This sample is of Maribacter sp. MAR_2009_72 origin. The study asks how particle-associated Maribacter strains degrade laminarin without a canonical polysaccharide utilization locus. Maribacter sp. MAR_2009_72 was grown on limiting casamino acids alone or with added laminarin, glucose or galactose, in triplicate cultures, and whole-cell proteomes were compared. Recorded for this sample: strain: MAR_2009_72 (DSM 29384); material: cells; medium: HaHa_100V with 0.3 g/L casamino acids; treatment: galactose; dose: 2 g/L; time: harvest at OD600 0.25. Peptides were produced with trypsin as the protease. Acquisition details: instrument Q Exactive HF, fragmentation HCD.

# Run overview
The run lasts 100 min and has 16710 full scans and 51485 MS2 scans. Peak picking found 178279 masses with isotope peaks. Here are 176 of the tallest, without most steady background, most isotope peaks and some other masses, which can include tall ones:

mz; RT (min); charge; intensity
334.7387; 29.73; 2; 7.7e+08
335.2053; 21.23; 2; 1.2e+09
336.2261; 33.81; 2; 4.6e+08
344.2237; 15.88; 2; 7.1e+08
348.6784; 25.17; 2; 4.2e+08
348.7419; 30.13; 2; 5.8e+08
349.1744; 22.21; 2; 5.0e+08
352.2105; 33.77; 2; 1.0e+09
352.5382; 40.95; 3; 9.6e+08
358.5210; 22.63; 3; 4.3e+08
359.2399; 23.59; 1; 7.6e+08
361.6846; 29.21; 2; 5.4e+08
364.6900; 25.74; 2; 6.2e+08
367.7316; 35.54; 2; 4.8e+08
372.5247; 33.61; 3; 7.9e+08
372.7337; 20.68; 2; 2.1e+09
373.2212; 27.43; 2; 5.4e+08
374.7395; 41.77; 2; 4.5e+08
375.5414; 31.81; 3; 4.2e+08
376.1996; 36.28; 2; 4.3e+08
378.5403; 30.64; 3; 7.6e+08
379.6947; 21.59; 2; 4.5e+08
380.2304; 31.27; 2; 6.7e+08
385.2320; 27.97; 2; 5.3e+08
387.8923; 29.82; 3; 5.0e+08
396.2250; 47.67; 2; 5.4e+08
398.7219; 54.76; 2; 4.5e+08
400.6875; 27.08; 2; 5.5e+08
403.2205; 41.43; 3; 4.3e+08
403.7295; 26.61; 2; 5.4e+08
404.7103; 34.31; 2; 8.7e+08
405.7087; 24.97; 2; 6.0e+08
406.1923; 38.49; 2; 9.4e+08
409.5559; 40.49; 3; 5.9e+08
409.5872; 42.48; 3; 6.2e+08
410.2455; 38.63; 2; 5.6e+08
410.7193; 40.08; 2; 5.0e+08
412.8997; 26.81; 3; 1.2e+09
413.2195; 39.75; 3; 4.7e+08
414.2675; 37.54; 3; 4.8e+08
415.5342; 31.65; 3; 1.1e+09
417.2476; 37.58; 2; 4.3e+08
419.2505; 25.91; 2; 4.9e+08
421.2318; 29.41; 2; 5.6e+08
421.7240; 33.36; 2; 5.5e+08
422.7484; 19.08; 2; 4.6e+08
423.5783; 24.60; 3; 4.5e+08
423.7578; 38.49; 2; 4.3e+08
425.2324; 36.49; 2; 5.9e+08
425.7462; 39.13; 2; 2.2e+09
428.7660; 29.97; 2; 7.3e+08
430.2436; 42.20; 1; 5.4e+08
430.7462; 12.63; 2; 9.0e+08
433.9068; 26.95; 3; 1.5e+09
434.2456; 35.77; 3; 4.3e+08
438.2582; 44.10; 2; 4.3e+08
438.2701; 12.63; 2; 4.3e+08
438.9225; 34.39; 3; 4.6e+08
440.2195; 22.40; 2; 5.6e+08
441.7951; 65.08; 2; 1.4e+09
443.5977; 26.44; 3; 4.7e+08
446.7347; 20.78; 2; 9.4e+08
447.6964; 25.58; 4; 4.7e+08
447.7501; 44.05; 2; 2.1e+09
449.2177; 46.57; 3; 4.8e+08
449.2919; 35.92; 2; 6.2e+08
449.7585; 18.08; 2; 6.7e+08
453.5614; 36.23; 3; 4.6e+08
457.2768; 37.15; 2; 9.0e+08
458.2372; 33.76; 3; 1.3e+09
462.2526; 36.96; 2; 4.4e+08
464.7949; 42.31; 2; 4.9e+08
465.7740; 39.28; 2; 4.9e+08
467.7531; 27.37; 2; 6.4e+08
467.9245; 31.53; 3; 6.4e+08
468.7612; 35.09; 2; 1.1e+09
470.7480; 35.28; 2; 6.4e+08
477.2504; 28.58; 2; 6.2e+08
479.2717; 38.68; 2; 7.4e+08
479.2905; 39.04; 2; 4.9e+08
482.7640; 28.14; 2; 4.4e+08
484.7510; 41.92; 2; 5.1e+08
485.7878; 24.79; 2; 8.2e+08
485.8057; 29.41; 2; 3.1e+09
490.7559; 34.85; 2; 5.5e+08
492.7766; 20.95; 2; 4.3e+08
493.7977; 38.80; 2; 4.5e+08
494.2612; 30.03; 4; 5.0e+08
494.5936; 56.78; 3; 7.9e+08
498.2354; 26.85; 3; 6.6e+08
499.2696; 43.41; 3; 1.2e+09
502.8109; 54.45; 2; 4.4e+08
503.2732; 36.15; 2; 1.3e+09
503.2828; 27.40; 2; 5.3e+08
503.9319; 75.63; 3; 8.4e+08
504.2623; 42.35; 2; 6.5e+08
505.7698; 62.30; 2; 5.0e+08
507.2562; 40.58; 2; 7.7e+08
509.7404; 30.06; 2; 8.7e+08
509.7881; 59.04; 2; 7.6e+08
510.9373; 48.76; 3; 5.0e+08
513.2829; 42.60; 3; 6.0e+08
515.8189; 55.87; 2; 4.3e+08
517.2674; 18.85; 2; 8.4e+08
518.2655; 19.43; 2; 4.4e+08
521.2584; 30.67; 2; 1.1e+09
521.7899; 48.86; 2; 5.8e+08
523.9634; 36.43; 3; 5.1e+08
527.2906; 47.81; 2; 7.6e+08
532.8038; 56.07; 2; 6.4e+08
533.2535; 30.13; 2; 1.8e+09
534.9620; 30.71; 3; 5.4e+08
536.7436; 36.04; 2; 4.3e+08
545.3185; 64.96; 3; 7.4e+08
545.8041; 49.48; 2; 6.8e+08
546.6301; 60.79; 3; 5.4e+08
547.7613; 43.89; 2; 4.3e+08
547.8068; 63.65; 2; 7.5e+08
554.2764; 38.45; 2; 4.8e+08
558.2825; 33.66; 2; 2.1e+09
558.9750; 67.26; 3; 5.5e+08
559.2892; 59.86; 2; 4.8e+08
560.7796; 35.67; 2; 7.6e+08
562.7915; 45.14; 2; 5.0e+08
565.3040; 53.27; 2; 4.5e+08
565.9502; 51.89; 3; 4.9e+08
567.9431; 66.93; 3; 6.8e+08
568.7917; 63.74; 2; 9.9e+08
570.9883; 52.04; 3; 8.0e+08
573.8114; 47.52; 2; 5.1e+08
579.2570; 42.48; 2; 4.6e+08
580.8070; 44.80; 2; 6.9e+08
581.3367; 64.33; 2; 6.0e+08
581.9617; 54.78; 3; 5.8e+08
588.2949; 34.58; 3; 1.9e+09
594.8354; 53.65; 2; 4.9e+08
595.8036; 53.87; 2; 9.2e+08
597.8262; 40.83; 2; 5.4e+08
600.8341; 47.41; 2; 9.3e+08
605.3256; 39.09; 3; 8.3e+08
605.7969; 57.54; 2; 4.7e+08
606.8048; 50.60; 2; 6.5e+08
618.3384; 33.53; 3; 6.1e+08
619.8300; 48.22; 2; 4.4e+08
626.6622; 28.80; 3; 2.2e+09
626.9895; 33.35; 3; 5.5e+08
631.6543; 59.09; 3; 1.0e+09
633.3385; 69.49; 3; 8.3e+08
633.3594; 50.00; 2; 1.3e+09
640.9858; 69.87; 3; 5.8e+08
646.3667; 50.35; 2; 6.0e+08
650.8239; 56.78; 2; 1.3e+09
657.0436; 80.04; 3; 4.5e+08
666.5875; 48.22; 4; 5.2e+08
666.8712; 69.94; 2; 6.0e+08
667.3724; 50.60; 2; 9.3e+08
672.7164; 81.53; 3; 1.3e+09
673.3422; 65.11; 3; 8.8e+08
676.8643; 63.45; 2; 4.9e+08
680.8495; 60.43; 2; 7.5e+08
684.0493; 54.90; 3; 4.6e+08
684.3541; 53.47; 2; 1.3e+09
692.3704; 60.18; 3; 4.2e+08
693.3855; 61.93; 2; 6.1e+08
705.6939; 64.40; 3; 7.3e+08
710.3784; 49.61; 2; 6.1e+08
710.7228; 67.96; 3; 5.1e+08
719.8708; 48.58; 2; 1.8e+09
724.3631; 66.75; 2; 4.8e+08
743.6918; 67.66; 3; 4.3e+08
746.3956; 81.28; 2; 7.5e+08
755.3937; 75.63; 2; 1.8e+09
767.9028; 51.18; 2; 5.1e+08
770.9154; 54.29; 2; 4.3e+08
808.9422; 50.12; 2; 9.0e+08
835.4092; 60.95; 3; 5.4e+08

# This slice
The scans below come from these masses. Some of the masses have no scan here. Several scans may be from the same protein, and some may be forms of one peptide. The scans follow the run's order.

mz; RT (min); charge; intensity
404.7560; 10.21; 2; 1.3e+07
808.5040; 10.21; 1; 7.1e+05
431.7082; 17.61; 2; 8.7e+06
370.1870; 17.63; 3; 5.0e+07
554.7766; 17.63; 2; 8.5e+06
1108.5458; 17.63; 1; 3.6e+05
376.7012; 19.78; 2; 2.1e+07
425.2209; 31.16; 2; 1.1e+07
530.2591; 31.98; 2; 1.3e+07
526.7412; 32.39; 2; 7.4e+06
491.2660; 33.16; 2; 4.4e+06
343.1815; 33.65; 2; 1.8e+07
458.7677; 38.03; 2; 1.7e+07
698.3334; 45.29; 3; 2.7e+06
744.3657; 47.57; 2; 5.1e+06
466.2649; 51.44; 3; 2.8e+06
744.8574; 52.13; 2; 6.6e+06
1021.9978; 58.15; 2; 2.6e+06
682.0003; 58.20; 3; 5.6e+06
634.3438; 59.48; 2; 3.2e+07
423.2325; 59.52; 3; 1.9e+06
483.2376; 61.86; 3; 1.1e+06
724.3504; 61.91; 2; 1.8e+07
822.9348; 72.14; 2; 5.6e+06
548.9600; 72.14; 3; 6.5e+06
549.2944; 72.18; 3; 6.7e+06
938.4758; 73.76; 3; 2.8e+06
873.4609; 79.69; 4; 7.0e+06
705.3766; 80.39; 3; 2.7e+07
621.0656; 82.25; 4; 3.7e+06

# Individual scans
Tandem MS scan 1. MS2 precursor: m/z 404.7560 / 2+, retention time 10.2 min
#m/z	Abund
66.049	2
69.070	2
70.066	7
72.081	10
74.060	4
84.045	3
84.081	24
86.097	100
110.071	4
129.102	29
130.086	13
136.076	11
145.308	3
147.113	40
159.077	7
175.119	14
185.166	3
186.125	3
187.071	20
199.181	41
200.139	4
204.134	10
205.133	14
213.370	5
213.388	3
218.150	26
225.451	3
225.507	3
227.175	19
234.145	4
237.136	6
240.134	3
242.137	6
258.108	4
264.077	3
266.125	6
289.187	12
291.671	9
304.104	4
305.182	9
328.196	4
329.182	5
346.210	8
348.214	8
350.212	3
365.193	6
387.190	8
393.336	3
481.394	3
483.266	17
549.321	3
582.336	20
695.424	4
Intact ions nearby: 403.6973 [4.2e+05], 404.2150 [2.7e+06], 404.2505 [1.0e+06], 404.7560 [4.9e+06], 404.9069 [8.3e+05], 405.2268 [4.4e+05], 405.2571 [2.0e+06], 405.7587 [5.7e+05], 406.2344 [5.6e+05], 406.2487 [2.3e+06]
Top hit: ILVHQAK (prob. 0.99)
Protein: Aspartate kinase (SAMN05192540_1486, A0A1H4M2D6, Maribacter dokdonensis)
Explained peaks: immonium V = 72.08 | immonium Q-NH3 = 84.05 | immonium K-NH3 = 84.08 | immonium L/I = 86.10 | immonium H = 110.07 | y1-H2O = 129.10 | y1-NH3 = 130.09 | y1 = 147.11 | a2 = 199.18 | y2-H2O = 200.14 | y2 = 218.15 | b2 = 227.18 | internal VH = 237.14 | y4(2+) = 242.14 | internal HQ = 266.13 | y5(2+) = 291.67 | y3-H2O = 328.20 | y3-NH3 = 329.18 | y3 = 346.21 | y6(2+) = 348.21 | internal VHQ = 365.19 | y4 = 483.27 | y5 = 582.34 | y6 = 695.42

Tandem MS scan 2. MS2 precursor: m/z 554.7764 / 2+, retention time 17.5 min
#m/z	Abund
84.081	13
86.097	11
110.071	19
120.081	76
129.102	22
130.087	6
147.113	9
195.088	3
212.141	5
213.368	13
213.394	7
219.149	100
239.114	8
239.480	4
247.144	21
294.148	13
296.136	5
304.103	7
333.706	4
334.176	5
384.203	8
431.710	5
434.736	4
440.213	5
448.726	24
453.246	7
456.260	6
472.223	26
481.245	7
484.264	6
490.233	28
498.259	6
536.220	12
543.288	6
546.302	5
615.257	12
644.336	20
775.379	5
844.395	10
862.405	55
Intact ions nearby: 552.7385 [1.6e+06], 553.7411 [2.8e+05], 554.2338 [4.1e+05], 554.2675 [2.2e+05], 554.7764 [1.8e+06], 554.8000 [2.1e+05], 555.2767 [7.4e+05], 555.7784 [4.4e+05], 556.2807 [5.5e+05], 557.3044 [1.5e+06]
Top hit: FVSMTSHATK (prob. 0.99)
Protein: Predicted dehydrogenase (SAMN05192545_2960, A0ABY0UU31, Maribacter dokdonensis)
Explained peaks: immonium K-NH3 = 84.08 | immonium H = 110.07 | immonium F = 120.08 | y1-H2O = 129.10 | y1-NH3 = 130.09 | y1 = 147.11 | a2 = 219.15 | b2 = 247.14 | internal SHA = 296.14 | b3 = 334.18 | y8(2+) = 431.71 | y4 = 456.26 | y9(2+) = 481.25 | y5 = 543.29 | y6 = 644.34 | y7 = 775.38 | y8-H2O = 844.40 | y8 = 862.41

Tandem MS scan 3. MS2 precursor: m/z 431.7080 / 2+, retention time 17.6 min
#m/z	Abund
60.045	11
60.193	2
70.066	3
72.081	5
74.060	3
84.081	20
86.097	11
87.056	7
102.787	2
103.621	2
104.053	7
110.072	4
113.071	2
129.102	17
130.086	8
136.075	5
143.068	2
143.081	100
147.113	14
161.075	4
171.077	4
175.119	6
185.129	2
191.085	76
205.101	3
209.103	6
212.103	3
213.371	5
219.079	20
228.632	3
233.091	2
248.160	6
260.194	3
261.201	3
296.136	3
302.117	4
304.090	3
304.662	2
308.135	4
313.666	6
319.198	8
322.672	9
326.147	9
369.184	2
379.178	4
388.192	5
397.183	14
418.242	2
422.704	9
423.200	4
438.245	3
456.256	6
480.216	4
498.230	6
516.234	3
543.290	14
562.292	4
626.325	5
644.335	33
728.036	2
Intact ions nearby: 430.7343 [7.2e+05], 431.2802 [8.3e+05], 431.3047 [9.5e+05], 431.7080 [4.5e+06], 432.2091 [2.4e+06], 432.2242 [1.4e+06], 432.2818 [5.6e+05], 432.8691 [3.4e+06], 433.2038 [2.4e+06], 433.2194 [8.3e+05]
Compared with scan 2, the neutral mass is about 246.14 Da lighter. The two peak together, so the shorter may have broken off the longer in the ion source. The peaks in common include scan 2's y1, y4, y5 and y6.
Top hit: SMTSHATK (prob. 0.99)
Protein: Predicted dehydrogenase (SAMN05192545_2960, A0ABY0UU31, Maribacter dokdonensis)
Explained peaks: a1 = 60.05 | immonium T = 74.06 | immonium K-NH3 = 84.08 | immonium M = 104.05 | immonium H = 110.07 | y1-H2O = 129.10 | y1-NH3 = 130.09 | y1 = 147.11 | a2 = 191.09 | internal HA = 209.10 | b2 = 219.08 | y4(2+) = 228.63 | y2 = 248.16 | internal SHA = 296.14 | b3-H2O = 302.12 | b6(2+) = 308.14 | y6-H2O(2+) = 313.67 | y3 = 319.20 | y6(2+) = 322.67 | internal TSH = 326.15 | y7(2+) = 388.19 | internal TSHA = 397.18 | prec-H2O(2+) = 422.70 | y4-H2O = 438.25 | y4 = 456.26 | y5 = 543.29 | y6-H2O = 626.33 | y6 = 644.34

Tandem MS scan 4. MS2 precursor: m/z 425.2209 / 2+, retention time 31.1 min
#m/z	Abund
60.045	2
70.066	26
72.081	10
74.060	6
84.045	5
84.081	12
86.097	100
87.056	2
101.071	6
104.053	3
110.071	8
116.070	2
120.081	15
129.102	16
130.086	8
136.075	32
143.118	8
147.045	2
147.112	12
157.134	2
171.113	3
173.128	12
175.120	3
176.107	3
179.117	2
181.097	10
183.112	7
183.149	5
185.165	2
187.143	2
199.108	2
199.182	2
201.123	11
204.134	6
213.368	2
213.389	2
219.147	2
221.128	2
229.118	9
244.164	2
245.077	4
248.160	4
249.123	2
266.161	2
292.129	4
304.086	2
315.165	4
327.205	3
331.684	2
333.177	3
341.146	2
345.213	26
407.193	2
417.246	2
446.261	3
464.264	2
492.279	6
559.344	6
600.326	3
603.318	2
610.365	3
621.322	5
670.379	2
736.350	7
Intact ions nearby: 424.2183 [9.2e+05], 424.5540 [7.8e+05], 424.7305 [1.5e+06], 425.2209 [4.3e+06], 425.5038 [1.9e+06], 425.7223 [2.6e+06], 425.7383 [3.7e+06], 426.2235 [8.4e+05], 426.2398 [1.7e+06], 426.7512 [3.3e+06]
Top hit: LDEFPTK (prob. 0.99)
Explained peaks: immonium P = 70.07 | immonium T = 74.06 | immonium E-H2O = 84.05 | immonium K-NH3 = 84.08 | immonium L/I = 86.10 | immonium F = 120.08 | y1-H2O = 129.10 | y1-NH3 = 130.09 | y1 = 147.11 | internal PT-CO = 171.11 | internal PT-H2O = 181.10 | internal PT = 199.11 | a2 = 201.12 | b2 = 229.12 | internal DE = 245.08 | y2 = 248.16 | y3-H2O = 327.21 | y3 = 345.21 | y4 = 492.28 | y5-H2O = 603.32 | y5 = 621.32 | y6 = 736.35

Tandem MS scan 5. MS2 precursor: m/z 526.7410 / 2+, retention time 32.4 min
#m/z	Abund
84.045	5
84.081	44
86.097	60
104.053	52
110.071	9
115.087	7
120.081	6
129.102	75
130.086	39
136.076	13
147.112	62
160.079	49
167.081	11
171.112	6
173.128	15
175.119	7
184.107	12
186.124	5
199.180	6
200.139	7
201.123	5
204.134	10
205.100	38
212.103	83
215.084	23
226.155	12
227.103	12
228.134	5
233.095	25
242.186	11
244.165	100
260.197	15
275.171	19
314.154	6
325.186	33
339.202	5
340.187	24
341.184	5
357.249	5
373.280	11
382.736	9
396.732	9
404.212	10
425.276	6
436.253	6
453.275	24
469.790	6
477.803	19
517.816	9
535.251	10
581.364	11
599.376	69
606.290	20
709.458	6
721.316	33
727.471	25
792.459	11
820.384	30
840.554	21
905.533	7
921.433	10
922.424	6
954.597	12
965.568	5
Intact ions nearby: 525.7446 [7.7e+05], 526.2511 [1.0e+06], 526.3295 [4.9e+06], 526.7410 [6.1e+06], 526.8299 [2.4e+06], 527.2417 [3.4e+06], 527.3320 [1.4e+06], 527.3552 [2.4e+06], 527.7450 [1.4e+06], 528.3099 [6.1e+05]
Top hit: MTVDAMEAGK (prob. 0.99)
Protein: Predicted dehydrogenase (SAMN05192545_2960, A0ABY0UU31, Maribacter dokdonensis)
Explained peaks: immonium E-H2O = 84.05 | immonium K-NH3 = 84.08 | immonium M = 104.05 | y1-H2O = 129.10 | y1-NH3 = 130.09 | y1 = 147.11 | y2-H2O = 186.12 | y2 = 204.13 | a2 = 205.10 | b2-H2O = 215.08 | b2 = 233.10 | y3 = 275.17 | b3-H2O = 314.15 | y4 = 404.21 | y5 = 535.25 | y6 = 606.29 | y7 = 721.32 | y8 = 820.38 | y9 = 921.43

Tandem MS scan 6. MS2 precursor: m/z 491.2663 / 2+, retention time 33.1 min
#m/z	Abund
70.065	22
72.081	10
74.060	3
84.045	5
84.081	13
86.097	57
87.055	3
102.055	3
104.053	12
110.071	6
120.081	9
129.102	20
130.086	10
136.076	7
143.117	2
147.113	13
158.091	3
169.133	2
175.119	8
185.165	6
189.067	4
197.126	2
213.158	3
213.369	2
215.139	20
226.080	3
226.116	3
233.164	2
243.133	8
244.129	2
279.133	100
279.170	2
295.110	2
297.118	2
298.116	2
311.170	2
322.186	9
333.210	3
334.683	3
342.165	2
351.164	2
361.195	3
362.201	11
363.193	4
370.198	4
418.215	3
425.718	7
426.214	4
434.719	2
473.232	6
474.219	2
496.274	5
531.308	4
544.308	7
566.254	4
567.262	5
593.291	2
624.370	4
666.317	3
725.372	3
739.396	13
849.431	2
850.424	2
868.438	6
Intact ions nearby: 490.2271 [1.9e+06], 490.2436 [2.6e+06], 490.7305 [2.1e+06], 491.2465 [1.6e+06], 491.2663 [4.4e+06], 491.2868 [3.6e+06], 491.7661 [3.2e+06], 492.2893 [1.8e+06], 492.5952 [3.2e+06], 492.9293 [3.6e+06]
Top hit: LEDKYSVK (prob. 0.99)
Explained peaks: immonium V = 72.08 | immonium E-H2O = 84.05 | immonium K-NH3 = 84.08 | immonium L/I = 86.10 | immonium E = 102.06 | y1-H2O = 129.10 | y1-NH3 = 130.09 | immonium Y = 136.08 | y1 = 147.11 | a2 = 215.14 | b2 = 243.13 | y3 = 333.21 | y6-H2O(2+) = 361.20 | y6(2+) = 370.20 | b7(2+) = 418.22 | y7-H2O(2+) = 425.72 | y7-NH3(2+) = 426.21 | y7(2+) = 434.72 | y4 = 496.27 | y5 = 624.37 | y6 = 739.40 | y7-H2O = 850.42 | y7 = 868.44

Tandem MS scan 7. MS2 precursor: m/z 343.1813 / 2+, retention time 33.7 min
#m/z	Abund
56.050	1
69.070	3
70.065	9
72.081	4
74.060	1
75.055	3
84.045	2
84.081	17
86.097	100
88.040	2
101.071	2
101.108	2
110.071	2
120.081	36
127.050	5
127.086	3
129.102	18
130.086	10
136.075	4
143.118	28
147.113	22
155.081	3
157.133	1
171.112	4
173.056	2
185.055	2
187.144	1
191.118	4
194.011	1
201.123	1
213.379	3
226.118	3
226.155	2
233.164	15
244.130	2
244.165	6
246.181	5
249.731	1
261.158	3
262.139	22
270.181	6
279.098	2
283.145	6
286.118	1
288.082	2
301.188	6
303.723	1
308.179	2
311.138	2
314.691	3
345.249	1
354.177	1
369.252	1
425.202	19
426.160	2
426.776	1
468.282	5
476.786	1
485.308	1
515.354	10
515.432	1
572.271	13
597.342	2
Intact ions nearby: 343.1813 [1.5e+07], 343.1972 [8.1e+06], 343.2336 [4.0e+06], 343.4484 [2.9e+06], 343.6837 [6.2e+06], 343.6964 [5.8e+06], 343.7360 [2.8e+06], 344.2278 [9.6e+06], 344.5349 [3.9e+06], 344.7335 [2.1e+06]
Top hit: none found

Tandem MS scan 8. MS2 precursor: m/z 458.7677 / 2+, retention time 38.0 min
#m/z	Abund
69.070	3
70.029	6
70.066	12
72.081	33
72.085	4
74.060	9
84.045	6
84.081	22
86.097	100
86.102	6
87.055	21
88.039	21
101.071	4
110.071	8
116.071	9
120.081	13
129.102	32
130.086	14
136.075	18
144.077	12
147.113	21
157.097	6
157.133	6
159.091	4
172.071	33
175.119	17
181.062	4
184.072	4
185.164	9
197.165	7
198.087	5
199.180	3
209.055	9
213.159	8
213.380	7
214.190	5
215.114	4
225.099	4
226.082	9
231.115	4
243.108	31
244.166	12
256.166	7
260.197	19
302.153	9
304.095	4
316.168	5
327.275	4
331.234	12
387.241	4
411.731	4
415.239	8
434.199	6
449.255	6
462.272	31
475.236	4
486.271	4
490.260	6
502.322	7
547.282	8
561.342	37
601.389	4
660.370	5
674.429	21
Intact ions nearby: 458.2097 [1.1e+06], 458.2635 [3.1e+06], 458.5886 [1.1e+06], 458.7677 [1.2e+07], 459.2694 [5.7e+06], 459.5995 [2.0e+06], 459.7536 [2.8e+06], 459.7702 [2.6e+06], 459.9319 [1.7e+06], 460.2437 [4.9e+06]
Top hit: NGAIVMALK (prob. 0.99)
Protein: Aspartate kinase (SAMN05192540_1486, A0A1H4M2D6, Maribacter dokdonensis)
Explained peaks: immonium V = 72.08 | immonium K-NH3 = 84.08 | immonium L/I = 86.10 | a1 = 87.06 | y1-H2O = 129.10 | y1-NH3 = 130.09 | a2 = 144.08 | y1 = 147.11 | b2 = 172.07 | internal IV-CO = 185.16 | internal IV = 213.16 | a3 = 215.11 | b3-H2O = 225.10 | b3-NH3 = 226.08 | internal VM = 231.12 | b3 = 243.11 | y2 = 260.20 | internal VMA = 302.15 | internal MAL = 316.17 | y3 = 331.23 | internal AIVM = 415.24 | y4 = 462.27 | y5 = 561.34 | y6 = 674.43

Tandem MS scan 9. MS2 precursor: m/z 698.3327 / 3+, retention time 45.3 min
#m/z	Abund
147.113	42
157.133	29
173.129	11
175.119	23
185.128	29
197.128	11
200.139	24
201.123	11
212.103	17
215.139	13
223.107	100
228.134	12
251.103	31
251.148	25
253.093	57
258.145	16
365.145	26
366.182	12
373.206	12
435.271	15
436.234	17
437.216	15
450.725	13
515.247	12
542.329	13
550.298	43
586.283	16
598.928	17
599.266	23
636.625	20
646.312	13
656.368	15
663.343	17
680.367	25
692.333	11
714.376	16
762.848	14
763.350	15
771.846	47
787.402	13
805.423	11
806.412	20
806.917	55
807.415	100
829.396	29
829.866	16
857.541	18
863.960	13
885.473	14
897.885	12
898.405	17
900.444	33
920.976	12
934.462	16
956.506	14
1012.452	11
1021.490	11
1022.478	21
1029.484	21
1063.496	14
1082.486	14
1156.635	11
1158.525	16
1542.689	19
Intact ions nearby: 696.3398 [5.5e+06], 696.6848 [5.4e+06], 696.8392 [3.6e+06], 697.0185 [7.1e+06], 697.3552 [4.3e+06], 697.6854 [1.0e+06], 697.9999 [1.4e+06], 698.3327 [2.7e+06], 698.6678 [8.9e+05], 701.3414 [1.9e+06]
Top hit: LALHDPGTEEEADKYFEK via the M+1 peak (prob. 0.99)
Explained peaks: y1 = 147.11 | a2 = 157.13 | b2 = 185.13 | y2-H2O = 258.15 | b4 = 435.27 | y7(2+) = 450.73 | y8(2+) = 515.25 | b5 = 550.30 | y4 = 586.28 | y15(3+) = 598.93 | y15(3+)+i = 599.27 | y16(3+) = 636.63 | prec-NH3(3+) = 692.33 | y5 = 714.38 | y13-H2O(2+) = 762.85 | y13-NH3(2+) = 763.35 | y13(2+) = 771.85 | b8-H2O = 787.40 | b8 = 805.42 | y6 = 829.40 | y15(2+) = 897.89 | y7 = 900.44 | b9 = 934.46 | y8-NH3 = 1012.45 | y8 = 1029.48 | b10 = 1063.50 | y9 = 1158.53 | y13 = 1542.69

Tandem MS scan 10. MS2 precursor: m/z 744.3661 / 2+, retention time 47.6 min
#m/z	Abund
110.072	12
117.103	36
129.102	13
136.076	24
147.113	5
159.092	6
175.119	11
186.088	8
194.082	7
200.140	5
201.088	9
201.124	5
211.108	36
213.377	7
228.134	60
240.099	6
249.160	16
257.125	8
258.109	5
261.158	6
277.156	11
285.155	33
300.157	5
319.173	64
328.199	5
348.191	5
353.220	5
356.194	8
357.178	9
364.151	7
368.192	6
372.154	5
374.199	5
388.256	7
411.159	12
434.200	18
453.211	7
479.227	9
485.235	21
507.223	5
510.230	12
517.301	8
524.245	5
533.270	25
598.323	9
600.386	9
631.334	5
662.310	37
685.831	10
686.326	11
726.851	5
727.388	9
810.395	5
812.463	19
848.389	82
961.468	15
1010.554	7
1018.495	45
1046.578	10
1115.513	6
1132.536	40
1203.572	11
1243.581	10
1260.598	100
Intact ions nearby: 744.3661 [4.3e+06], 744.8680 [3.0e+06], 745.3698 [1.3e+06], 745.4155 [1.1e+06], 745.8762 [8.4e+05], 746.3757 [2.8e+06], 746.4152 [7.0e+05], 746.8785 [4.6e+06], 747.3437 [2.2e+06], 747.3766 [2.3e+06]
Top hit: VQGANGLWEVDGSR (prob. 0.99)
Protein: Predicted dehydrogenase (SAMN05192545_2960, A0ABY0UU31, Maribacter dokdonensis)
Explained peaks: immonium W = 159.09 | y1 = 175.12 | internal QG = 186.09 | a2 = 200.14 | b2-NH3 = 211.11 | b2 = 228.13 | internal QGA = 257.13 | b3 = 285.16 | y3 = 319.17 | a4 = 328.20 | b4 = 356.19 | y4 = 434.20 | b5-NH3 = 453.21 | b6-NH3 = 510.23 | y5 = 533.27 | y6 = 662.31 | y13-H2O(2+) = 685.83 | y7 = 848.39 | y8 = 961.47 | y9 = 1018.50 | y10-NH3 = 1115.51 | y10 = 1132.54 | y11 = 1203.57 | y12-NH3 = 1243.58 | y12 = 1260.60

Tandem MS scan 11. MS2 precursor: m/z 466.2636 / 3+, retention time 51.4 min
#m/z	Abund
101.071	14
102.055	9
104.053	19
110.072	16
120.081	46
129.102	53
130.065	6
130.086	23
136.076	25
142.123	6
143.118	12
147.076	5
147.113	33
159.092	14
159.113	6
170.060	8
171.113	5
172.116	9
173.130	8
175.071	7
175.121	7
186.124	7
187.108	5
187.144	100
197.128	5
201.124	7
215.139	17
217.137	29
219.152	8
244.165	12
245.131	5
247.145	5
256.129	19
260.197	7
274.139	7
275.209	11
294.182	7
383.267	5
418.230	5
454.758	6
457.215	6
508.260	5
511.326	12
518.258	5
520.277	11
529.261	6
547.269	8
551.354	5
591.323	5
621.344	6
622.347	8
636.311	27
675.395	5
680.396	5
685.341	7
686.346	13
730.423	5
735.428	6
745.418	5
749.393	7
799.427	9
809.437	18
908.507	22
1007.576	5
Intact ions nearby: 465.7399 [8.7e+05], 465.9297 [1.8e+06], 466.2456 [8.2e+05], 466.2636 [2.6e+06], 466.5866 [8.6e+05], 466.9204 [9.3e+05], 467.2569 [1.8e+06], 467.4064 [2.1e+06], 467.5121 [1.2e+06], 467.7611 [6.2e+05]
Top hit: TISSVVEEYIKK via the M+1 peak (prob. 0.99)
Protein: Aspartate kinase (SAMN05192540_1486, A0A1H4M2D6, Maribacter dokdonensis)
Explained peaks: immonium E = 102.06 | y1-H2O = 129.10 | y1-NH3 = 130.09 | immonium Y = 136.08 | y1 = 147.11 | a2 = 187.14 | b2-H2O = 197.13 | b2 = 215.14 | internal SSV-H2O = 256.13 | internal SSV = 274.14 | y2 = 275.21 | y7(2+) = 454.76 | y4 = 551.35 | y10(2+) = 591.32 | y5 = 680.40 | y6 = 809.44 | y7 = 908.51 | y8 = 1007.58

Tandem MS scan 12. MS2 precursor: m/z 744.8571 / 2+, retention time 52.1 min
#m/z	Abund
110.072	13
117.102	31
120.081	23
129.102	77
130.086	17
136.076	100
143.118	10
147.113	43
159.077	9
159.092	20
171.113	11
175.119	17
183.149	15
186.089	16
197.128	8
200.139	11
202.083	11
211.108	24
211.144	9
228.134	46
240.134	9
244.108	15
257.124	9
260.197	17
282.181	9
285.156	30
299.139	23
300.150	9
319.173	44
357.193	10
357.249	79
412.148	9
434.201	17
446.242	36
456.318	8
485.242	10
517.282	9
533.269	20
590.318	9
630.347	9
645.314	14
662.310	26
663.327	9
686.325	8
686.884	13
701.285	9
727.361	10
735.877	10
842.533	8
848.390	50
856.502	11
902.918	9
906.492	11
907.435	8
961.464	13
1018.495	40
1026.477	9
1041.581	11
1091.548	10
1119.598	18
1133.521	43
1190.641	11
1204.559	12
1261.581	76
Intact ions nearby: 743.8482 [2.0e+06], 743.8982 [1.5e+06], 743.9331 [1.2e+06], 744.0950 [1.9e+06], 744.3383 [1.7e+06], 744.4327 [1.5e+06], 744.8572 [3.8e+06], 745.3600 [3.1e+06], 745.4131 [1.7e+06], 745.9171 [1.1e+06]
Against scan 10, this peptide measures about 0.98 Da heavier. Shared peaks include that scan's b3, y1, y3, y4, y5, y6, y7 and y9. Moved by the same mass: scan 10's y10 to 1133.52, y11 to 1204.56, y12 to 1261.58.
Top hit: VQGAN[Deamidated]GLWEVDGSR (prob. 0.99)
Protein: Predicted dehydrogenase (SAMN05192545_2960, A0ABY0UU31, Maribacter dokdonensis)
Explained peaks: immonium W = 159.09 | y1 = 175.12 | a2 = 200.14 | b2-NH3 = 211.11 | b2 = 228.13 | internal QGA = 257.12 | b3 = 285.16 | y3 = 319.17 | internal GLW = 357.19 | y4 = 434.20 | y5 = 533.27 | y6 = 662.31 | y13-H2O(2+) = 686.33 | y7 = 848.39 | y9 = 1018.50 | y10 = 1133.52 | y11 = 1204.56 | y12 = 1261.58

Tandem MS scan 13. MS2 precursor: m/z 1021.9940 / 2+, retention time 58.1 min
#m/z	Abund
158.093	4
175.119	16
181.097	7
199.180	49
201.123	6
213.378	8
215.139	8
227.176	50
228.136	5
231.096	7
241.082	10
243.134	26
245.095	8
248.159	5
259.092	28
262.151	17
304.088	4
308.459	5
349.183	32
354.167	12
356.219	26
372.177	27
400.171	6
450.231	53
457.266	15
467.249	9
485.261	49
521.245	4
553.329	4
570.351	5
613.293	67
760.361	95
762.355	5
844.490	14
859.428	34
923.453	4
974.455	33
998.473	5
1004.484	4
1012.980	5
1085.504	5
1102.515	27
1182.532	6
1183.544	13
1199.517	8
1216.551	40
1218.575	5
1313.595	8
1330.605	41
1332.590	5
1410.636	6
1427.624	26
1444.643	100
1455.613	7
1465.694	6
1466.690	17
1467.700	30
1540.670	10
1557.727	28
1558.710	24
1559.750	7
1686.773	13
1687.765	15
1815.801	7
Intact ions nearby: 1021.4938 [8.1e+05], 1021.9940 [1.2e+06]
Top hit: LLEEINNNQDVFYTSSR via the M+1 peak (prob. 0.90)
Explained peaks: y1-NH3 = 158.09 | y1 = 175.12 | a2 = 199.18 | internal LE-CO = 215.14 | b2 = 227.18 | internal IN = 228.14 | internal EE-CO = 231.10 | internal EE-H2O = 241.08 | internal LE = 243.13 | internal EE = 259.09 | y2 = 262.15 | y3 = 349.18 | internal LEE-H2O = 354.17 | b3 = 356.22 | internal LEE = 372.18 | y4 = 450.23 | a4 = 457.27 | b4-H2O = 467.25 | b4 = 485.26 | y5 = 613.29 | y6 = 760.36 | y7 = 859.43 | b8-NH3 = 923.45 | y8 = 974.46 | prec-NH3(2+) = 1012.98 | y9 = 1102.52 | y10 = 1216.55 | y11 = 1330.61 | y12-NH3 = 1427.62 | y12 = 1444.64 | y13 = 1557.73 | y14 = 1686.77 | y14+i = 1687.77 | y15 = 1815.80

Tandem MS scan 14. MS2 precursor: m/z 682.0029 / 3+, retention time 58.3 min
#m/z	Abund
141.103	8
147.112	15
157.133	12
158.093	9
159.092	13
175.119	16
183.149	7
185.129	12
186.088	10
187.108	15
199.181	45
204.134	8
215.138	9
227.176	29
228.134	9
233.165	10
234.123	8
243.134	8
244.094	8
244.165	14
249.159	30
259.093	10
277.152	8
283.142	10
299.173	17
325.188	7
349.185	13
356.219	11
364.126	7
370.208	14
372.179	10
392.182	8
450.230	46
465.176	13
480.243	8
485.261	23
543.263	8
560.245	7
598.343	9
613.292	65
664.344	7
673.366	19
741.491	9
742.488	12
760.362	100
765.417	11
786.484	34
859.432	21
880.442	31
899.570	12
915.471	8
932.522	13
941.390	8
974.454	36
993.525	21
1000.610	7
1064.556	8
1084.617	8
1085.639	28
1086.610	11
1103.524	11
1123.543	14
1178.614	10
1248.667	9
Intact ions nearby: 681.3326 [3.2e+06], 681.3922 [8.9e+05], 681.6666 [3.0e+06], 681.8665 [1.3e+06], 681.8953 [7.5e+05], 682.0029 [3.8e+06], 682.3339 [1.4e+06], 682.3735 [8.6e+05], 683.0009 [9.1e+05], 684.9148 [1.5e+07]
Top hit: LLEEINDNQDVFYTSSR via the M+1 peak (prob. 0.80) / something else (prob. 0.20)
Protein: Aspartate kinase (SAMN05192540_1486, A0A1H4M2D6, Maribacter dokdonensis), if the peptide is right
Explained peaks: y1-NH3 = 158.09 | y1 = 175.12 | a2 = 199.18 | internal LE-CO = 215.14 | b2 = 227.18 | internal IN = 228.13 | internal LE = 243.13 | internal QD = 244.09 | internal EE = 259.09 | y3 = 349.19 | b3 = 356.22 | internal LEE = 372.18 | y4 = 450.23 | b4 = 485.26 | b5 = 598.34 | y5 = 613.29 | y6 = 760.36 | y7 = 859.43 | y8 = 974.45

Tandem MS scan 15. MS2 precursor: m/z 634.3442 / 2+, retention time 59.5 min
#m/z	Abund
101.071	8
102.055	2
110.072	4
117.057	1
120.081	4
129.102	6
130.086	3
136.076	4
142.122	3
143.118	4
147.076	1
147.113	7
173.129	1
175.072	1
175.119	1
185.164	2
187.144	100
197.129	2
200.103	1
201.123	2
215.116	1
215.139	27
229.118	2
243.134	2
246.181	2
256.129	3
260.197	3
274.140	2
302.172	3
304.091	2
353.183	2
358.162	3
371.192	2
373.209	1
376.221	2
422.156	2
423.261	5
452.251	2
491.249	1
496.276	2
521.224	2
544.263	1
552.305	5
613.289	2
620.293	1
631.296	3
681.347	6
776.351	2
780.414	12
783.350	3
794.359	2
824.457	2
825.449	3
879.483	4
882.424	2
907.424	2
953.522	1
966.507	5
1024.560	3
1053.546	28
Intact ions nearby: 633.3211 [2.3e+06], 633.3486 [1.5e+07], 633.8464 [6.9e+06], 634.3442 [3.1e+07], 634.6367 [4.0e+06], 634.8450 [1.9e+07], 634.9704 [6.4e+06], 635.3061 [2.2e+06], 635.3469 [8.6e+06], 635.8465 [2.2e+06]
Top hit: TISSVVEEYIK (prob. 0.99)
Protein: Aspartate kinase (SAMN05192540_1486, A0A1H4M2D6, Maribacter dokdonensis)
Explained peaks: immonium E = 102.06 | y1-H2O = 129.10 | y1-NH3 = 130.09 | immonium Y = 136.08 | internal SS-CO = 147.08 | y1 = 147.11 | internal SS = 175.07 | a2 = 187.14 | b2-H2O = 197.13 | b2 = 215.14 | internal VE = 229.12 | internal SSV-H2O = 256.13 | y2 = 260.20 | internal SSV = 274.14 | b3 = 302.17 | internal VEE = 358.16 | b4-H2O = 371.19 | internal SSVV = 373.21 | internal EEY = 422.16 | y3 = 423.26 | internal VEEY = 521.22 | y4 = 552.31 | y5 = 681.35 | y6 = 780.41 | y7 = 879.48 | y8 = 966.51 | y9 = 1053.55
Probably co-isolated: VTDFMQNAIVYEDGTAK, charge 3, m/z 634.64; its peaks: b2 = 201.12 | y4 = 376.22 | y5 = 491.25 | y6 = 620.29 | y7 = 783.35 | y8 = 882.42

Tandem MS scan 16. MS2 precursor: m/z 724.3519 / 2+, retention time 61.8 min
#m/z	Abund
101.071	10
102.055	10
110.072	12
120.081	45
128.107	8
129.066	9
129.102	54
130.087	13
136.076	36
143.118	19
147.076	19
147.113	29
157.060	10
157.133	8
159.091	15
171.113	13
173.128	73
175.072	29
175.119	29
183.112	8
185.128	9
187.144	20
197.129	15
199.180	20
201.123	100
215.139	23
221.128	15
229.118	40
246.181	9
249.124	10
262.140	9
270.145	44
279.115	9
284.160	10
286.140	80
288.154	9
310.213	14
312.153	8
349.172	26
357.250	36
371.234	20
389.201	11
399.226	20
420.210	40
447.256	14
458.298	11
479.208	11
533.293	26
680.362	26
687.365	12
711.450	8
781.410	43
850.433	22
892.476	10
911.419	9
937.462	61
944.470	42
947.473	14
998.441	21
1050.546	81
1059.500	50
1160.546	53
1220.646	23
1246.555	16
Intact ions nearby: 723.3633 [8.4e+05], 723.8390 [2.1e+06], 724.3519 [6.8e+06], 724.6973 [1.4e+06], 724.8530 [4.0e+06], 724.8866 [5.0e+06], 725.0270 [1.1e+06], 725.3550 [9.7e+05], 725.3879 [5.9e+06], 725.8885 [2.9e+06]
Top hit: SSLTDYTFLASDK (prob. 0.99)
Protein: Aspartate kinase (SAMN05192540_1486, A0A1H4M2D6, Maribacter dokdonensis)
Explained peaks: immonium F = 120.08 | y1-H2O = 129.10 | y1-NH3 = 130.09 | immonium Y = 136.08 | a2 = 147.08 | y1 = 147.11 | b2-H2O = 157.06 | b2 = 175.07 | y2 = 262.14 | b3-H2O = 270.15 | b3 = 288.15 | y3 = 349.17 | b4 = 389.20 | y4 = 420.21 | y5 = 533.29 | y6 = 680.36 | y7 = 781.41 | y8 = 944.47 | y9 = 1059.50 | y10 = 1160.55
Probably co-isolated: DIGIISYNDTPLK, charge 2, m/z 724.89; its peaks: b2 = 229.12 | b3 = 286.14 | y3 = 357.25 | b4 = 399.23 | y4 = 458.30 | y6 = 687.37 | y7 = 850.43 | y8 = 937.46 | y9 = 1050.55 | y11 = 1220.65

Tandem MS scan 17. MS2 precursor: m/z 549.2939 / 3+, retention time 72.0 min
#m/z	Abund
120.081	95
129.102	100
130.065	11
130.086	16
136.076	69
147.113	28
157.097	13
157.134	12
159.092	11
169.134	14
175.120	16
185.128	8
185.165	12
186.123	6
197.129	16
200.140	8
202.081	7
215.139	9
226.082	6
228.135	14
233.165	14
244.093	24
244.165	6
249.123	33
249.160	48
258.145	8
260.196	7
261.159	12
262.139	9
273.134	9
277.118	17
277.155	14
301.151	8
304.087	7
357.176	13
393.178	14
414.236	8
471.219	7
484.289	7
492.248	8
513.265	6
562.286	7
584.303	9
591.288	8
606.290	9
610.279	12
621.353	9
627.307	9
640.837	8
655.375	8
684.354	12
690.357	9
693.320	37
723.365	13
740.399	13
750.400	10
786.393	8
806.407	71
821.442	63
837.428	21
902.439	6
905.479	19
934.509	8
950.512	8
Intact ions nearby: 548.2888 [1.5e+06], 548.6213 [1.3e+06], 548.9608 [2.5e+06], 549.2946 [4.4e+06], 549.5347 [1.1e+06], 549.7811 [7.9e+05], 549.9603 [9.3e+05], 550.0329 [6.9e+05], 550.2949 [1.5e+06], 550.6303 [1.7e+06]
Top hit: GVNEINIVISNVMDK via the M+1 peak (prob. 0.99)
Protein: Aspartate kinase (SAMN05192540_1486, A0A1H4M2D6, Maribacter dokdonensis)
Explained peaks: a2 = 129.10 | y1-NH3 = 130.09 | y1 = 147.11 | b2 = 157.10 | y2 = 262.14 | internal SNV = 301.15 | internal NEI = 357.18 | y3 = 393.18 | internal VISN = 414.24 | internal NEIN = 471.22 | y4 = 492.25 | b5 = 513.27 | y5 = 606.29 | b6-NH3 = 610.28 | b6 = 627.31 | y6 = 693.32 | b7-NH3 = 723.37 | b7 = 740.40 | y7 = 806.41 | b8-H2O = 821.44 | y8 = 905.48

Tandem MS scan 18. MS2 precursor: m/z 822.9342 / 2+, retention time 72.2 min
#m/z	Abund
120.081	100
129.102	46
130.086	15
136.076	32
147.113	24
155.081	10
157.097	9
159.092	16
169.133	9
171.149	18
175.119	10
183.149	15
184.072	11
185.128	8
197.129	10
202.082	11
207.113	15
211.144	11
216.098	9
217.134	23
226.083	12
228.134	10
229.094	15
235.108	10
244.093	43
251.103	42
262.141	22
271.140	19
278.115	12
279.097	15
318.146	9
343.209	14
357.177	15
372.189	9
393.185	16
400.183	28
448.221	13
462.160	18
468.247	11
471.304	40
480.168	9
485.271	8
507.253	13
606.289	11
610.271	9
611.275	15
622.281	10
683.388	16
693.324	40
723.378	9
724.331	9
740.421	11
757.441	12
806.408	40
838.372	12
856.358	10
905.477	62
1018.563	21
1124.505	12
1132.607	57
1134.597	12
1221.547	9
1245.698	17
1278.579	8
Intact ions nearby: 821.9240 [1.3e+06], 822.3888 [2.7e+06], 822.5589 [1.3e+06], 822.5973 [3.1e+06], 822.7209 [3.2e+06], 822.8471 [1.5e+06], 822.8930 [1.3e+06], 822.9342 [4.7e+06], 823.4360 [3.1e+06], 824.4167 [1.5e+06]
Top hit: GVNEINIVISNVMDK (prob. 0.99)
Protein: Aspartate kinase (SAMN05192540_1486, A0A1H4M2D6, Maribacter dokdonensis)
Explained peaks: a2 = 129.10 | y1-NH3 = 130.09 | y1 = 147.11 | b2 = 157.10 | y2 = 262.14 | b3 = 271.14 | internal NEI = 357.18 | a4 = 372.19 | y3 = 393.19 | b4 = 400.18 | y5 = 606.29 | y6 = 693.32 | y7 = 806.41 | y8 = 905.48 | y9 = 1018.56 | y10 = 1132.61 | y11 = 1245.70

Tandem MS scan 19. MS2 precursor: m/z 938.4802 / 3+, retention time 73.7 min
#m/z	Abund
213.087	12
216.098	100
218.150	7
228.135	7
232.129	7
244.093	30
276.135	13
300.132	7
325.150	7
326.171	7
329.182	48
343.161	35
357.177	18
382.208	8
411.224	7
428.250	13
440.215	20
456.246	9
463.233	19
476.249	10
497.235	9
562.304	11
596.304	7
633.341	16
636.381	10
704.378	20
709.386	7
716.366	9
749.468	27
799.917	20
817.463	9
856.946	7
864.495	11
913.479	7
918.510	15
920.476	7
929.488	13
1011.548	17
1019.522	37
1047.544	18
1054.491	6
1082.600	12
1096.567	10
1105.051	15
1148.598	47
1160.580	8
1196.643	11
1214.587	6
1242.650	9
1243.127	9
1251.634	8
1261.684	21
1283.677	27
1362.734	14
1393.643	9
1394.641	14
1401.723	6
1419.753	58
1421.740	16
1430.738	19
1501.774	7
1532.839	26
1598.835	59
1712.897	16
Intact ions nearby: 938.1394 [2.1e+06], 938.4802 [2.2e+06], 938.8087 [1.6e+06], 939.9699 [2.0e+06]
Top hit: TNIFQGNPDLNPAFSNAFDLGYLKR via the M+1 peak (prob. 0.98)
Explained peaks: internal PD = 213.09 | b2 = 216.10 | internal NI = 228.14 | internal FQ = 276.14 | internal QGN = 300.13 | internal PDL = 326.17 | b3 = 329.18 | internal DLN = 343.16 | internal NPDL = 440.22 | b4 = 476.25 | y11-H2O(2+) = 633.34 | y5 = 636.38 | y6 = 749.47 | y14(2+) = 799.92 | y15(2+) = 856.95 | y7 = 864.50 | y16(2+) = 913.48 | y8 = 1011.55 | y18(2+) = 1019.52 | y9 = 1082.60 | y20(2+) = 1105.05 | y21-NH3(2+) = 1160.58 | y10 = 1196.64 | b11 = 1214.59 | y11 = 1283.68 | y12 = 1430.74 | y13 = 1501.77 | y14 = 1598.84 | y15 = 1712.90

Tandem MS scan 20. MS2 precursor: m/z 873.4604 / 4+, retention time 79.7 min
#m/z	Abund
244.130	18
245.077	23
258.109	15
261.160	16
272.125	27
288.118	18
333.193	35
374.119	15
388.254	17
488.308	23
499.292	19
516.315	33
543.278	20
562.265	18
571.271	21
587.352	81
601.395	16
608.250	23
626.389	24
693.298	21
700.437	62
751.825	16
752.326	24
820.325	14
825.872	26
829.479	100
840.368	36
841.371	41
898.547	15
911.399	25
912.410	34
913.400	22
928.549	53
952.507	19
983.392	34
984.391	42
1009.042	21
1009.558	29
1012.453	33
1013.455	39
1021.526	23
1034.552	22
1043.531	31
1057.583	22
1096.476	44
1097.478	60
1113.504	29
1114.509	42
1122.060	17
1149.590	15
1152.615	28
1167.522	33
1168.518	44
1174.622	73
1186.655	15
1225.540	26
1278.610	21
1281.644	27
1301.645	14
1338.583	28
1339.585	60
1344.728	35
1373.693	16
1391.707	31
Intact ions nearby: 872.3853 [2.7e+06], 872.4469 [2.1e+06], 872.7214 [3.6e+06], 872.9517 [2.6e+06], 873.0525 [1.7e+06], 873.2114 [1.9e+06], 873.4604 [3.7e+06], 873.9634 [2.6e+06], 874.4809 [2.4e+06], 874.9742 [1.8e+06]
Top hit: ETASLDKYLQEIGKVDLITADEEVELAQQIK via the M+1 peak (prob. 0.99)
Explained peaks: internal TAD = 288.12 | internal DEE = 374.12 | y3 = 388.25 | y4-NH3 = 499.29 | y4 = 516.32 | y5 = 587.35 | y6 = 700.44 | y7 = 829.48 | y8 = 928.55 | b17(2+) = 952.51 | b18(2+) = 1009.04 | b9 = 1021.53 | y27(3+) = 1034.55 | y9 = 1057.58 | b10 = 1149.59 | b21(2+) = 1152.62 | y10 = 1186.66 | b11 = 1278.61 | b23(2+) = 1281.64 | y11 = 1301.65 | b12-H2O = 1373.69 | b12 = 1391.71

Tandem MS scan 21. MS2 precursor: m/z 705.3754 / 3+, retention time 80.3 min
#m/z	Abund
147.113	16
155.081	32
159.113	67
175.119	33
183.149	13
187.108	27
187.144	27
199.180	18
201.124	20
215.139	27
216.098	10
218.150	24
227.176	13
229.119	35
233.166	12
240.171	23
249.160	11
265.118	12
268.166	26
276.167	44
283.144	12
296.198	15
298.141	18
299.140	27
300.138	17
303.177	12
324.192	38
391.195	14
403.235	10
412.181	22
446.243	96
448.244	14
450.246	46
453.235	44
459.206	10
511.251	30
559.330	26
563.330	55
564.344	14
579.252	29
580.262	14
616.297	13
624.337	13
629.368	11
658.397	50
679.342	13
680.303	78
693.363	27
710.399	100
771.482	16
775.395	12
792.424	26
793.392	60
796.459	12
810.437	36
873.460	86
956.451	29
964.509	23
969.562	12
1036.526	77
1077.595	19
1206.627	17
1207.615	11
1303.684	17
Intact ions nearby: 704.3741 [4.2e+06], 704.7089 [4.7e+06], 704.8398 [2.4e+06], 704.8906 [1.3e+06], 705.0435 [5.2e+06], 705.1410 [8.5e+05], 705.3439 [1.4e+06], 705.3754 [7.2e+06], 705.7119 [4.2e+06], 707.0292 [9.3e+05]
Top hit: LPAENVSVPGIYYFIFQR via the M+1 peak (prob. 0.99)
Protein: Aspartate kinase (SAMN05192540_1486, A0A1H4M2D6, Maribacter dokdonensis)
Explained peaks: y1 = 175.12 | a2 = 183.15 | internal PGI = 268.17 | internal PAE = 298.14 | y2 = 303.18 | internal PAEN = 412.18 | y3 = 450.25 | internal PAENV = 511.25 | y4 = 563.33 | b6 = 624.34 | b7-H2O = 693.36 | y5 = 710.40 | b8-H2O = 792.42 | b8 = 810.44 | y6 = 873.46 | b10 = 964.51 | y7 = 1036.53 | b11 = 1077.60 | y9 = 1206.63 | y10 = 1303.68

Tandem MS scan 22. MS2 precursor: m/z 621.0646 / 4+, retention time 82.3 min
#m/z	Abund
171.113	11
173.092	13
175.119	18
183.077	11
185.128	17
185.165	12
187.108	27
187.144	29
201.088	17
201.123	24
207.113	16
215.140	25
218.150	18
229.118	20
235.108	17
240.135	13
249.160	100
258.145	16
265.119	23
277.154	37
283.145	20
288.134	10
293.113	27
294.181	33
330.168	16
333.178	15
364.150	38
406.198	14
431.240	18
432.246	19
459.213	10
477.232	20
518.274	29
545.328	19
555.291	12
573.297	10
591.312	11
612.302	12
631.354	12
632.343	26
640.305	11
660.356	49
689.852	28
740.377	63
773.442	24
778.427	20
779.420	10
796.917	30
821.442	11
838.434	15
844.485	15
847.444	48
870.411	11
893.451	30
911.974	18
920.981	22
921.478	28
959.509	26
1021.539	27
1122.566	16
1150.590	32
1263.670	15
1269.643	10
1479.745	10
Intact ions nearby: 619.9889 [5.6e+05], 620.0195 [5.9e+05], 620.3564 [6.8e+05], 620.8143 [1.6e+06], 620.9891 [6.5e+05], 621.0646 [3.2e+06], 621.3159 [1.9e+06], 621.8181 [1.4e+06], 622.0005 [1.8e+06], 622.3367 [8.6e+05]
Top hit: LYEAYFTLTDIEKDFLSHFK via the M+1 peak (prob. 0.99)
Explained peaks: internal EA-CO = 173.09 | internal EA-H2O = 183.08 | internal TL-CO = 187.14 | internal EA = 201.09 | internal LS = 201.12 | internal AY-CO = 207.11 | internal TL = 215.14 | internal DI = 229.12 | internal AY = 235.11 | internal EK-H2O = 240.14 | a2 = 249.16 | internal EK = 258.15 | internal YE-CO = 265.12 | b2 = 277.15 | internal YE = 293.11 | y2 = 294.18 | internal LTD = 330.17 | internal YEA = 364.15 | b3 = 406.20 | y3 = 431.24 | b4 = 477.23 | y4 = 518.27 | a5 = 612.30 | y5 = 631.35 | y10(2+) = 632.34 | b5 = 640.31 | y11(2+) = 689.85 | y12(2+) = 740.38 | y6 = 778.43 | y13(2+) = 796.92 | y14-H2O(2+) = 838.43 | y14(2+) = 847.44 | b7-H2O = 870.41 | y7 = 893.45 | y15-H2O(2+) = 911.97 | y15(2+) = 920.98 | y15(2+)+i = 921.48 | y8 = 1021.54 | y9 = 1150.59 | y10 = 1263.67 | y12 = 1479.75

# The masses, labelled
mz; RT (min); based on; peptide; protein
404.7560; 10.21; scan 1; ILVHQAK; Aspartate kinase (A0A1H4M2D6)
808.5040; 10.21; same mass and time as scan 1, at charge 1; ILVHQAK; Aspartate kinase (A0A1H4M2D6)
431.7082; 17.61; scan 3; SMTSHATK; Predicted dehydrogenase (A0ABY0UU31)
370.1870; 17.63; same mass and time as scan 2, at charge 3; FVSMTSHATK; Predicted dehydrogenase (A0ABY0UU31)
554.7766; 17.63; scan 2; FVSMTSHATK; Predicted dehydrogenase (A0ABY0UU31)
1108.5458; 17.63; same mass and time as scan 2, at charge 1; FVSMTSHATK; Predicted dehydrogenase (A0ABY0UU31)
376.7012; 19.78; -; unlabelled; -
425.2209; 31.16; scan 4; LDEFPTK; -
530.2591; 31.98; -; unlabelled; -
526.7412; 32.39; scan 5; MTVDAMEAGK; Predicted dehydrogenase (A0ABY0UU31)
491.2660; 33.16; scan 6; LEDKYSVK; -
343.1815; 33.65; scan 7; unlabelled; -
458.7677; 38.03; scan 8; NGAIVMALK; Aspartate kinase (A0A1H4M2D6)
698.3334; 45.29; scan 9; LALHDPGTEEEADKYFEK via the M+1 peak; -
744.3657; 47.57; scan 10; VQGANGLWEVDGSR; Predicted dehydrogenase (A0ABY0UU31)
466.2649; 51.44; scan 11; TISSVVEEYIKK via the M+1 peak; Aspartate kinase (A0A1H4M2D6)
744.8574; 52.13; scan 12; VQGAN[Deamidated]GLWEVDGSR; Predicted dehydrogenase (A0ABY0UU31)
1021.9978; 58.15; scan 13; LLEEINNNQDVFYTSSR via the M+1 peak; -
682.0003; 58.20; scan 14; LLEEINDNQDVFYTSSR via the M+1 peak (uncertain); Aspartate kinase (A0A1H4M2D6), if the peptide is right
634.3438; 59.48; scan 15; TISSVVEEYIK; Aspartate kinase (A0A1H4M2D6)
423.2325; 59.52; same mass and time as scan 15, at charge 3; TISSVVEEYIK; Aspartate kinase (A0A1H4M2D6)
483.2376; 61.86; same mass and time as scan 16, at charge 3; SSLTDYTFLASDK; Aspartate kinase (A0A1H4M2D6)
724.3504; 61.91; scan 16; SSLTDYTFLASDK; Aspartate kinase (A0A1H4M2D6)
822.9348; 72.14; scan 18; GVNEINIVISNVMDK; Aspartate kinase (A0A1H4M2D6)
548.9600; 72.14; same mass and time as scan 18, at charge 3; GVNEINIVISNVMDK; Aspartate kinase (A0A1H4M2D6)
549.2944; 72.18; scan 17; GVNEINIVISNVMDK via the M+1 peak; Aspartate kinase (A0A1H4M2D6)
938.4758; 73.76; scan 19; TNIFQGNPDLNPAFSNAFDLGYLKR via the M+1 peak; -
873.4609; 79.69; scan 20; ETASLDKYLQEIGKVDLITADEEVELAQQIK via the M+1 peak; -
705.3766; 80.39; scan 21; LPAENVSVPGIYYFIFQR via the M+1 peak; Aspartate kinase (A0A1H4M2D6)
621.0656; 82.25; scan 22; LYEAYFTLTDIEKDFLSHFK via the M+1 peak; -

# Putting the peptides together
- Scans 1, 8, 11, 15, 16, 17, 18 and 21: 7 peptides of Aspartate kinase (SAMN05192540_1486, A0A1H4M2D6, Maribacter dokdonensis). These scans cover residues 3-14, 50-58, 86-105, 123-137 and 162-179 of its 219 residues. Scan 14 may belong here too.
- Scans 2, 3, 5, 10 and 12: 4 peptides of Predicted dehydrogenase (SAMN05192545_2960, A0ABY0UU31, Maribacter dokdonensis). These scans cover residues 121-130, 258-267 and 326-339 of its 450 residues.